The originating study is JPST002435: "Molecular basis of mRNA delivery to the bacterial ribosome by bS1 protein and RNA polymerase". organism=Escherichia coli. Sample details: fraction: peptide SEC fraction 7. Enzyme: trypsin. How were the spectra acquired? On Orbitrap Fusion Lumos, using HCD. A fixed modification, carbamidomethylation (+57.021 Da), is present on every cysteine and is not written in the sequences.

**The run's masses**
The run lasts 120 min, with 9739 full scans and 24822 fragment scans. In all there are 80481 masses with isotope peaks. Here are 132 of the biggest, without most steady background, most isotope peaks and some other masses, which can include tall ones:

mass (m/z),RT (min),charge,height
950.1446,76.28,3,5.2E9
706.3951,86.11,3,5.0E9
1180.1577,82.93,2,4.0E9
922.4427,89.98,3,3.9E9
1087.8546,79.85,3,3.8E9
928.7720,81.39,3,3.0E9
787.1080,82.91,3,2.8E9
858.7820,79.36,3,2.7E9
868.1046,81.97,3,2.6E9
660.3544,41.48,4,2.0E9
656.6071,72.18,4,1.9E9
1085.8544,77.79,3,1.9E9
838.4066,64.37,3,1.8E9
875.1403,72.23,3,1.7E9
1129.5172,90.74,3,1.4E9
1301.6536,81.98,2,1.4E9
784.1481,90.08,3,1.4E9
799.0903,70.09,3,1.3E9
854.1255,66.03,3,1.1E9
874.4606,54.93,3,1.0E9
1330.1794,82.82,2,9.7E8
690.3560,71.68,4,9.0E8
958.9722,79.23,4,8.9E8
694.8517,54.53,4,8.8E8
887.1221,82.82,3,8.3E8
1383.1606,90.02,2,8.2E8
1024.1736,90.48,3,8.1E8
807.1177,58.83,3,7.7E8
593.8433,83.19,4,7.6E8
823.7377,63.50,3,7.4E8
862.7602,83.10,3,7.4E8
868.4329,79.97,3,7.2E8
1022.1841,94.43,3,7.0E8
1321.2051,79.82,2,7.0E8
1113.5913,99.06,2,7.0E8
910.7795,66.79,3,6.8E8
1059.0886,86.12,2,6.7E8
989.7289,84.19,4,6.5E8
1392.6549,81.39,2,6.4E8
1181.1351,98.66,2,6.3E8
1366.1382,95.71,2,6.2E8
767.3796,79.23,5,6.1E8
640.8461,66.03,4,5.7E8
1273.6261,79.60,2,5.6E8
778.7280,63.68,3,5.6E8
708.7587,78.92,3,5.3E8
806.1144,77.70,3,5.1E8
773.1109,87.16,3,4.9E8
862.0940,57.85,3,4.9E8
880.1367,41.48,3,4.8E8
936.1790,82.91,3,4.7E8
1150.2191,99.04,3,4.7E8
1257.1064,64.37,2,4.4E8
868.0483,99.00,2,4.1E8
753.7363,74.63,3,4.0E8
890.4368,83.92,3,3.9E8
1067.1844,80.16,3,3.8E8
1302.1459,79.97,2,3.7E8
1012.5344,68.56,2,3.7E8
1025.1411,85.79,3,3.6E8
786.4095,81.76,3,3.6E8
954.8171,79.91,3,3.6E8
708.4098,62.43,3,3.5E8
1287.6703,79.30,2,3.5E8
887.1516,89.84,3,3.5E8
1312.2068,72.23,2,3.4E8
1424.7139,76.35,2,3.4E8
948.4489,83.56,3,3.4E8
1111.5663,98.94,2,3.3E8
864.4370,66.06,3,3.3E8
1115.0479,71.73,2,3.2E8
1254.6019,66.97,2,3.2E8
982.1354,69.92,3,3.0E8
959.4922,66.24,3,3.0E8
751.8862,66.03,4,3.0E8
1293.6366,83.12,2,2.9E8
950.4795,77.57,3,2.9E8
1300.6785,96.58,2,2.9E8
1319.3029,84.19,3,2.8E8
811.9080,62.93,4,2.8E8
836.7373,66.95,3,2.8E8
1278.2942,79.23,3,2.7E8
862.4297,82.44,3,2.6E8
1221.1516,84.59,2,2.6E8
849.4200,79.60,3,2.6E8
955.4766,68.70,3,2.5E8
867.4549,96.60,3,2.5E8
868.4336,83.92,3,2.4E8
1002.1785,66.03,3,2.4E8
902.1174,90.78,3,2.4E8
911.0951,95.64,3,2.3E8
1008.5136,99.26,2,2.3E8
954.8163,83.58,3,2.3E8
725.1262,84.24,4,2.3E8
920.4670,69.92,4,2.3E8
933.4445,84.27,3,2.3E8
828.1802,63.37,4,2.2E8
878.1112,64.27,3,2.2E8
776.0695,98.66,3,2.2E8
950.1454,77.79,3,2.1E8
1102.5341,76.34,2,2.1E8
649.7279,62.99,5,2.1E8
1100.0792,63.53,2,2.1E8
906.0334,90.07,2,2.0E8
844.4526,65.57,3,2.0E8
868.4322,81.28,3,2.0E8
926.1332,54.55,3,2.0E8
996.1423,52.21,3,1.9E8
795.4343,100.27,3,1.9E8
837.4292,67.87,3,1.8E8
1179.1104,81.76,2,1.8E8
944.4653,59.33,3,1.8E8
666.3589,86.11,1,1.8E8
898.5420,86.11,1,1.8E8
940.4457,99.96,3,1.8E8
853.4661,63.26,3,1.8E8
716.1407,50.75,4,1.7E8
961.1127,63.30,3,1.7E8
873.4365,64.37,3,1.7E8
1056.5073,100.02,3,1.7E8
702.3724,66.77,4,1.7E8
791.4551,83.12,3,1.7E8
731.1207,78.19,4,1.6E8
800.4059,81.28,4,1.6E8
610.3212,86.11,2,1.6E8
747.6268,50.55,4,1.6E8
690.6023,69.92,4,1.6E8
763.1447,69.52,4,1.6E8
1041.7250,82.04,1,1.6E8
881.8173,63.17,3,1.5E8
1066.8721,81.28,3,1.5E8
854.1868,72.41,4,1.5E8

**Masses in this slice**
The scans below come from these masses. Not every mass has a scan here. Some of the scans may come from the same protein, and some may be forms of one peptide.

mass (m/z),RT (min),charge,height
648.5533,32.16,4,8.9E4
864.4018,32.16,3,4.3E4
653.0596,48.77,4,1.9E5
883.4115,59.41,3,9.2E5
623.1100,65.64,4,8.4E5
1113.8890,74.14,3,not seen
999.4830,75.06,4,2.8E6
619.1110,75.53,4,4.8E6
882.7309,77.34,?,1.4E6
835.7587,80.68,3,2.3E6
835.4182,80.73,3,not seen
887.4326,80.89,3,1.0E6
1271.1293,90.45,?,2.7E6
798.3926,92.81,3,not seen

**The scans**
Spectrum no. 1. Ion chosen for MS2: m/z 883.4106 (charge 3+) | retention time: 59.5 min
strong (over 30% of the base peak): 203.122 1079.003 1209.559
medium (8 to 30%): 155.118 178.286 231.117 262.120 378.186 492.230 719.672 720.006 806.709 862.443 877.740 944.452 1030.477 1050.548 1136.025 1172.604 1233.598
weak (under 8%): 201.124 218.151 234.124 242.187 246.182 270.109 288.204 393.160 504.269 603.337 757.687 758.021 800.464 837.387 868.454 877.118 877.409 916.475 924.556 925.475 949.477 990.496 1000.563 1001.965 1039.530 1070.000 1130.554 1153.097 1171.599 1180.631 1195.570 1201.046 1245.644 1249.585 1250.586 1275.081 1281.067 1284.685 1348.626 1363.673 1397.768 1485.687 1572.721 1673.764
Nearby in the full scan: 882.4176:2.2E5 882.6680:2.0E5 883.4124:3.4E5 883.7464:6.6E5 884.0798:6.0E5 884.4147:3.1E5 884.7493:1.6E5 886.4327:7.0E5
Candidate: VMFNPGDTITSHDGWQMQVEEVK (prob. 99%)
Ion assignments:
ion	m/z
a2	203.122
b2	231.117
int FN-28	234.124
y2	246.182
int FN	262.120
int PGD	270.109
b3	378.186
int MFN	393.160
b4	492.230
y4	504.269
y5	603.337
y20^3	757.687
y20^3 M+1	758.021
y21^3	806.709
y14^2	837.387
y7	862.443
prec-18^3	877.409
prec-17^3	877.740
y16^2	944.452
y8	990.496
y17^2	1001.965
y18^2	1030.477
y19-18^2	1070.000
y19^2	1079.003
y20^2	1136.025
y21-17^2	1201.046
y21^2	1209.559
y10	1233.598
y22^2	1275.081
y11	1348.626
y12	1485.687
y13	1572.721
y14	1673.764

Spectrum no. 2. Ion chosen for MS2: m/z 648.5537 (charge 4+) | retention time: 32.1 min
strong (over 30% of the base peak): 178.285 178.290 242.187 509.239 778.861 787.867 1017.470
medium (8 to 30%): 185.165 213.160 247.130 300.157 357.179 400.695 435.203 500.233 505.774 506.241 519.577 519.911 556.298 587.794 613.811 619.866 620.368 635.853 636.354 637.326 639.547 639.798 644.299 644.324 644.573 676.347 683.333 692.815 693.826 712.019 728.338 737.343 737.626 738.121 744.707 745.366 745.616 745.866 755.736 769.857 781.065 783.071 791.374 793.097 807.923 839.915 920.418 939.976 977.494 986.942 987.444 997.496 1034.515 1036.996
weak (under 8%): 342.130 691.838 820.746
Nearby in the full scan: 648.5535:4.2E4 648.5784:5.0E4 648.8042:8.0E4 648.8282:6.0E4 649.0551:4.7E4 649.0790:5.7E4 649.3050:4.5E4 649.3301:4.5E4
Candidate: IHHHGLLAMTDCSTPEDGLACQK (prob. 99%)
Ion assignments:
ion	m/z
int PED	342.130
int DGLA	357.179
y3	435.203
y9-18^2	500.233
b9^2	505.774
y4	506.241
y9^2	509.239
b10^2	556.298
b11^2	613.811
prec-17^4	644.299
y6	676.347
b12^2	693.826
b13-18^2	728.338
b13^2	737.343
b14-18^2	778.861
b14^2	787.867
y7	791.374
y8	920.418
b18^2	986.942
b18^2 M+1	987.444
y9	1017.470

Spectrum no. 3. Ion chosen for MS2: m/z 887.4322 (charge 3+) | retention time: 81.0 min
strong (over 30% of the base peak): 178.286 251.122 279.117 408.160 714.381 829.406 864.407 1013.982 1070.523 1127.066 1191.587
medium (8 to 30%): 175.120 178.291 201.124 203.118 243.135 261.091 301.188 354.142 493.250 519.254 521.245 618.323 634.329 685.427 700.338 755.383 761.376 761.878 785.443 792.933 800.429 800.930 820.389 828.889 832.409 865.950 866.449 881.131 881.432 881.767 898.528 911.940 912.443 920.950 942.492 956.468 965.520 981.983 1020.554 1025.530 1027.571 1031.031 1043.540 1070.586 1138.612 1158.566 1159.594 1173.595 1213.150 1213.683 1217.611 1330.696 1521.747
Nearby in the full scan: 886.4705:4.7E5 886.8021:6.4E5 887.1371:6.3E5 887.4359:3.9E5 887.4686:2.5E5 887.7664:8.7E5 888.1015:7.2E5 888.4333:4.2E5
Candidate: FMELIDALAQETADM[Oxidation]PLHVQTDR (prob. 99%)
Ion assignments:
ion	m/z
y1	175.120
int EL	243.135
a2	251.122
int ME	261.091
b2	279.117
b3	408.160
a4	493.250
y4	519.254
b4	521.245
y5	618.323
b5	634.329
y12^2	700.338
y6	755.383
b7	820.389
y14^2	828.889
y15-64^2	832.409
y15^2	864.407
prec-18^3	881.432
prec-18^3 M+1	881.767
y16-18^2	911.940
y16-17^2	912.443
y16^2	920.950
y17^2	956.468
y8	965.520
y18-64^2	981.983
y18^2	1013.982
y19^2	1070.523
y20^2	1127.066
y21-64^2	1159.594
y21^2	1191.587

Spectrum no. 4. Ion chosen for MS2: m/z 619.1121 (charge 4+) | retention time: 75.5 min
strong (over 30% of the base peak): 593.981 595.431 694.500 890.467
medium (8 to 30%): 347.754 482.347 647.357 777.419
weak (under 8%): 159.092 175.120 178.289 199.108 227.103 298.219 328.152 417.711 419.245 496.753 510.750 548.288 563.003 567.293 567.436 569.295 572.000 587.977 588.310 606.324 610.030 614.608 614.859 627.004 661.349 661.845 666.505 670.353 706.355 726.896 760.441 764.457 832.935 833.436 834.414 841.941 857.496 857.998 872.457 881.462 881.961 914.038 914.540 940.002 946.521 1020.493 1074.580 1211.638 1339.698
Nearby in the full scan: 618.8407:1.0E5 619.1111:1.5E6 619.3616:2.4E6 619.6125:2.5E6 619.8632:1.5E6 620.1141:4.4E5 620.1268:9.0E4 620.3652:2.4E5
Candidate: RVLIIVPETLQHQWLVEMLR (prob. 99%)
Ion assignments:
ion	m/z
immonium W	159.092
y1	175.120
int PE-28	199.108
int PE	227.103
b5^2	298.219
int PET	328.152
b6^2	347.754
y3	419.245
b4	482.347
y4	548.288
a5	567.436
int PETLQ	569.295
b14^3	572.000
y14^3	593.981
b5	595.431
y9^2	606.324
prec-18^4	614.608
prec-17^4	614.859
y15^3	627.004
y5	647.357
y10-18^2	661.349
y10-17^2	661.845
a6	666.505
y10^2	670.353
b6	694.500
int PETLQH	706.355
y11^2	726.896
y6	760.441
b13^2	764.457
y12^2	777.419
y13-18^2	832.935
y13-18^2 M+1	833.436
y13^2	841.941
b14^2	857.496
b14^2 M+1	857.998
y14-18^2	881.462
y14-17^2	881.961
y14^2	890.467
b15^2	914.038
b15^2 M+1	914.540
y15^2	940.002
y7	946.521
y8	1074.580
y9	1211.638
y10	1339.698

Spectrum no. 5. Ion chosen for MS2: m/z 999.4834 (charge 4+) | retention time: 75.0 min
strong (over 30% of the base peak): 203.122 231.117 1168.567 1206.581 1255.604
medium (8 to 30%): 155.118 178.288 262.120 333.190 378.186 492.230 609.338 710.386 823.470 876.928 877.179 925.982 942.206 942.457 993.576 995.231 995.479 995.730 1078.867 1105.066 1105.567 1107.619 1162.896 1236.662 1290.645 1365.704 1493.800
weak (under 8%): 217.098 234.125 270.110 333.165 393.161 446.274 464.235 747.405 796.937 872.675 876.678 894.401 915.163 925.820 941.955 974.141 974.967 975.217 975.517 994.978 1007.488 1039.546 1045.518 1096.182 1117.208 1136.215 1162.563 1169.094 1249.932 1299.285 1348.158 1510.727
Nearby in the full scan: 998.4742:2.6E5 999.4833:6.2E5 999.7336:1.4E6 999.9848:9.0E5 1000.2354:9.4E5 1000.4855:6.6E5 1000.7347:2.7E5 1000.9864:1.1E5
Against scan 1, this peptide measures about 1346.69 Da heavier. Recurring here: scan 1's b2, b3 and b4. Moved by the same mass, divided by the ion's charge: scan 1's y14^2 to 1510.727 (y26^2 here), y20^3 to 1206.581 (y32^3 here), y21^3 to 1255.604 (y33^3 here).
Candidate: VMFNPGDTITSHDGWQMQVEEVKEENGLLTYIGTR (prob. 99%)
Ion assignments:
ion	m/z
a2	203.122
b2	231.117
int FN-28	234.125
int FN	262.120
int PGD	270.110
y3	333.190
b3	378.186
int MFN	393.161
y4	446.274
a4	464.235
b4	492.230
y5	609.338
y6	710.386
y13^2	747.405
y14^2	796.937
y7	823.470
y16^2	925.982
y33^4	941.955
y33^4 M+1	942.206
y33^4 M+2	942.457
y17^2	975.517
y9	993.576
prec-18^4	994.978
prec-17^4	995.231
prec-17^4 M+1	995.479
prec-17^4 M+2	995.730
y26^3	1007.488
y18^2	1039.546
y28^3	1078.867
y19^2	1105.066
y19^2 M+1	1105.567
y10	1107.619
y29^3	1117.208
y30^3	1136.215
y31^3	1168.567
y20^2	1169.094
y32^3	1206.581
y11	1236.662
y33^3	1255.604
y22^2	1290.645
y34^3	1299.285
y23^2	1348.158
y12	1365.704
y13	1493.800
y26^2	1510.727

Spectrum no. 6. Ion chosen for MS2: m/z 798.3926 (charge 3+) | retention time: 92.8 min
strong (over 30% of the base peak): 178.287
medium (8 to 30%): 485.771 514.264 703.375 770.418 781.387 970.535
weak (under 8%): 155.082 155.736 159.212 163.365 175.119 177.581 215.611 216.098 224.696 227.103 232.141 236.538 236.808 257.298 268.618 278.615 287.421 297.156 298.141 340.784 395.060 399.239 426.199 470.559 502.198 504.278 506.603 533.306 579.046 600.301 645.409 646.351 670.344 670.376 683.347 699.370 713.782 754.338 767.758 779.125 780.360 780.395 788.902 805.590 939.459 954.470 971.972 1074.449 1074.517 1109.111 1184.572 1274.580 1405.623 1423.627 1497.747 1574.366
Candidate: TNAVDVVLM[Oxidation]DMSMPGIGGLEATR (prob. 85%); else TNAVDVVLMDM[Oxidation]SMPGIGGLEATR (prob. 5%)
Ion assignments under the best match:
ion	m/z
y1	175.119
b2	216.098
y10^2	485.771
b6	600.301
y6	646.351
b7	699.370
y7	703.375
y10	970.535
b10	1074.517
b12-18	1274.580
b13-18	1405.623
b13	1423.627

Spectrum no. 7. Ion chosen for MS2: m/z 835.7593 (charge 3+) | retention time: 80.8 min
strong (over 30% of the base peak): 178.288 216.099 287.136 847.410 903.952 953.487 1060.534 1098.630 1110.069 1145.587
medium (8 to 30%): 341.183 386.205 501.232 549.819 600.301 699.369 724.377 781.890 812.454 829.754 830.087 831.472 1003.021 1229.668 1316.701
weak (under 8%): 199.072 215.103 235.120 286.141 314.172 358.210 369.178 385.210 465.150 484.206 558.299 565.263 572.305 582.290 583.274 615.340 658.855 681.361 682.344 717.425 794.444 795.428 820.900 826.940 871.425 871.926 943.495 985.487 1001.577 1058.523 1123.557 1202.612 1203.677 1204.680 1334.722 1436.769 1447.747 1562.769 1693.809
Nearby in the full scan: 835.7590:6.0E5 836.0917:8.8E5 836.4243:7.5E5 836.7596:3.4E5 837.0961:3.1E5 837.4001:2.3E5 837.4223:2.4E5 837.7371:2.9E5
Against scan 6, the neutral mass is about 112.10 Da heavier. Recurring here: that scan's b2, b6 and b7.
Candidate: TNAVDVVLMDMSMPGIGGLEATRK (prob. 99%)
Ion assignments:
ion	m/z
b2-17	199.072
int VD	215.103
b2	216.099
int AVD	286.141
b3	287.136
int VDV	314.172
a4	358.210
b4-17	369.178
int AVDV	385.210
b4	386.205
int MDMS	465.150
b5-17	484.206
b5	501.232
y11^2	549.819
a6	572.305
b6-18	582.290
b6-17	583.274
b6	600.301
y12^2	615.340
y13^2	658.855
b7-18	681.361
b7-17	682.344
b7	699.369
y6	717.425
y14^2	724.377
y15^2	781.890
b8-18	794.444
b8-17	795.428
b8	812.454
prec-18^3	829.754
prec-17^3	830.087
y8	831.472
y16^2	847.410
y17^2	903.952
b9	943.495
y18^2	953.487
y10	1001.577
y19^2	1003.021
b10	1058.523
y20^2	1060.534
y11	1098.630
y21^2	1110.069
y22^2	1145.587
y23^2	1202.612
y12	1229.668
y13	1316.701
y14	1447.747
y15	1562.769
y16	1693.809

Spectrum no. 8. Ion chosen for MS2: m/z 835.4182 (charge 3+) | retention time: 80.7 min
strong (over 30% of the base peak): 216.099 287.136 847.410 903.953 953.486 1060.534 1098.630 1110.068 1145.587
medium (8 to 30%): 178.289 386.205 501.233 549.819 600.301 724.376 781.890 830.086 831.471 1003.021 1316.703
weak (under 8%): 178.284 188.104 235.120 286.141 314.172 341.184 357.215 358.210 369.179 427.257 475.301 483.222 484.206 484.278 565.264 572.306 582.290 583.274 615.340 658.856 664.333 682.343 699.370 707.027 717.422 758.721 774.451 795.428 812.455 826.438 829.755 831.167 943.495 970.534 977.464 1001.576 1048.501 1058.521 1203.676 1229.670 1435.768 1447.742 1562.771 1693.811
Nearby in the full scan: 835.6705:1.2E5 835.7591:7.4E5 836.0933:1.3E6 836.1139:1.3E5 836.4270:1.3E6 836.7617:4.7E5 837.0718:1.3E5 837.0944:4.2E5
Candidate: no reliable match

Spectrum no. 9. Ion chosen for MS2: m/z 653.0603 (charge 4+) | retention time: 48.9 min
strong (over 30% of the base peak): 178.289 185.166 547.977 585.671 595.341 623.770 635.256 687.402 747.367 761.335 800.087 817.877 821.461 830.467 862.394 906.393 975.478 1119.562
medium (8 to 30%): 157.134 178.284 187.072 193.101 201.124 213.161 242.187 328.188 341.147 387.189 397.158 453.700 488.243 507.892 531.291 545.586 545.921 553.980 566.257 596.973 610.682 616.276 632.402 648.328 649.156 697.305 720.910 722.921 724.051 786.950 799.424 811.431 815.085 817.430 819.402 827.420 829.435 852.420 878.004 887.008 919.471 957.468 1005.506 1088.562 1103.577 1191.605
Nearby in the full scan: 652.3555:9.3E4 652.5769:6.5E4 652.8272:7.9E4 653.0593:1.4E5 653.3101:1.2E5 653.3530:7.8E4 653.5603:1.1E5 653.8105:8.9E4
Candidate: AHHM[Oxidation]DANLPQDFQILDSEDQLR (prob. 90%)
Ion assignments:
ion	m/z
int PQD	341.147
b7^2	397.158
b8^2	453.700
y8^2	488.243
b13^3	507.892
y4	531.291
b14^3	545.586
b14^3 M+1	545.921
b10^2	566.257
int PQDFQ	616.276
b11^2	623.770
b12^2	697.305
y6	747.367
b13^2	761.335
b14^2	817.877
y14^2	852.420
y7	862.394
b8	906.393
y8-18	957.468
y8	975.478
y9	1088.562

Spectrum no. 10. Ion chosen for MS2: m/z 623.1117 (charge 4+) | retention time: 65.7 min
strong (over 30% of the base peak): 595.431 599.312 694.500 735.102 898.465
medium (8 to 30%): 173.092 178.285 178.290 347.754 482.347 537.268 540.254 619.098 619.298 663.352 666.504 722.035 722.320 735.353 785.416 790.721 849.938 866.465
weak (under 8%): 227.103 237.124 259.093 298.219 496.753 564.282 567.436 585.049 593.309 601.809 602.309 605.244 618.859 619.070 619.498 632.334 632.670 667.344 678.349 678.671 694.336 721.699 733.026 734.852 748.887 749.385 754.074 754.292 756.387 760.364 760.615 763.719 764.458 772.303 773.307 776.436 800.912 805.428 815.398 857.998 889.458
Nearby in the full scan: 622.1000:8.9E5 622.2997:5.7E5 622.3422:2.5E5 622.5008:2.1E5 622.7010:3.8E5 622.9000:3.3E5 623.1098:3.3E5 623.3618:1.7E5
Relative to scan 4, the neutral mass is about 16.00 Da heavier. Shared peaks include scan 4's b4, b5, b5^2, b6, b6^2 and b13^2. Moved by the same mass, divided by the ion's charge: scan 4's y4 to 564.282, y5 to 663.352, y6 to 776.436, y10^2 to 678.349, y12^2 to 785.416.
Candidate: RVLIIVPETLQHQWLVEM[Oxidation]LR (prob. 98%)
Ion assignments:
ion	m/z
int PE	227.103
b5^2	298.219
b6^2	347.754
b4	482.347
y4	564.282
a5	567.436
b5	595.431
y14^3	599.312
prec-17^4	618.859
y15^3	632.334
y15^3 M+1	632.670
y5	663.352
a6	666.504
y10^2	678.349
b6	694.500
b13^2	764.458
y6	776.436
y12^2	785.416
y13^2	849.938
y14-64^2	866.465
y14-18^2	889.458
y14^2	898.465

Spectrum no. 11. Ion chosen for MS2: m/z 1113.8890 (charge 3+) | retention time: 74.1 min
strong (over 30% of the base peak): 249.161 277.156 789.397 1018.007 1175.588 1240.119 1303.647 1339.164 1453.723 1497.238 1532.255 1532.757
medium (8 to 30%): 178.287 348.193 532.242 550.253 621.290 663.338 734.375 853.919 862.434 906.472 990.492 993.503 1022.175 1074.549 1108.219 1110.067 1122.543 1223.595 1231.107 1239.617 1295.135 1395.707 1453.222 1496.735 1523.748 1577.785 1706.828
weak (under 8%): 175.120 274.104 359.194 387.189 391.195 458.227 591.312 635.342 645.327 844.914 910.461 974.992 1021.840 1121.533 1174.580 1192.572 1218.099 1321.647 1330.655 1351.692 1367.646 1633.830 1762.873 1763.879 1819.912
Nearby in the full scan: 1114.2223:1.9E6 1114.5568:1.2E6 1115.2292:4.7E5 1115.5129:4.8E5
Candidate: YIASDIAQQMALSQIEPEKTESPFASLSER (prob. 99%)
Ion assignments:
ion	m/z
y1	175.120
a2	249.161
int ASD	274.104
b2	277.156
b3	348.193
int EKT	359.194
int IASD	387.189
y3	391.195
int SQIE	458.227
b5-18	532.242
b5	550.253
y5	591.312
a6	635.342
b6-18	645.327
b6	663.338
b7	734.375
y14^2	789.397
y15-18^2	844.914
y15^2	853.919
b8	862.434
y8	906.472
y16^2	910.461
b9	990.492
y9	993.503
y18^2	1018.007
y28^3	1021.840
y28^3 M+1	1022.175
y19^2	1074.549
prec-17^3	1108.219
y20^2	1110.067
b10	1121.533
y10	1122.543
y21^2	1175.588
b11	1192.572
y11	1223.595
y22-17^2	1231.107
y22^2	1239.617
y22^2 M+1	1240.119
y23-17^2	1295.135
y23^2	1303.647
b24-18^2	1330.655
y24^2	1339.164
y12	1351.692
y25^2	1395.707
y26^2	1453.222
y26^2 M+1	1453.723
y27^2	1496.735
y27^2 M+1	1497.238
y28-17^2	1523.748
y28^2	1532.255
y28^2 M+1	1532.757
y14	1577.785
b15	1633.830
y15	1706.828
b16	1762.873
b16 M+1	1763.879
y16	1819.912

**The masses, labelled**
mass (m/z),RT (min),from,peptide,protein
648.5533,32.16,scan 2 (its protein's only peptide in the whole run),IHHHGLLAMTDCSTPEDGLACQK,nanE (rests on one peptide)
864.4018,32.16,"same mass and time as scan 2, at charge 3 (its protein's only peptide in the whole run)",IHHHGLLAMTDCSTPEDGLACQK,nanE (rests on one peptide)
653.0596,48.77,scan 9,AHHM[Oxidation]DANLPQDFQILDSEDQLR,uvrD
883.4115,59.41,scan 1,VMFNPGDTITSHDGWQMQVEEVK,rapA
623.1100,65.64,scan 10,RVLIIVPETLQHQWLVEM[Oxidation]LR,rapA
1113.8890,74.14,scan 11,YIASDIAQQMALSQIEPEKTESPFASLSER,uvrY
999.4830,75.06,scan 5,VMFNPGDTITSHDGWQMQVEEVKEENGLLTYIGTR,rapA
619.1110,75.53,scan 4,RVLIIVPETLQHQWLVEMLR,rapA
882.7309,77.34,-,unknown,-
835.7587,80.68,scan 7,TNAVDVVLMDMSMPGIGGLEATRK,uvrY
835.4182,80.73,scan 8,unknown,-
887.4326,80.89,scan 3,FMELIDALAQETADM[Oxidation]PLHVQTDR,uvrD
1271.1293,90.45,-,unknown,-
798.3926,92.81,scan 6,TNAVDVVLM[Oxidation]DMSMPGIGGLEATR (site uncertain),uvrY

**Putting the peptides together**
- Scans 1, 4, 5 and 10: 3 peptides of RNA polymerase-associated protein RapA (rapA, P60241). These scans cover residues 53-87 and 202-221 of its 968 residues.
- Scans 3 and 9: 2 peptides of DNA helicase II (uvrD, P03018). These scans cover residues 100-121 and 461-483 of its 720 residues.
- Scans 6, 7 and 11: 3 peptides of Response regulator UvrY (uvrY, P0AED5). These scans cover residues 45-68 and 124-153 of its 218 residues.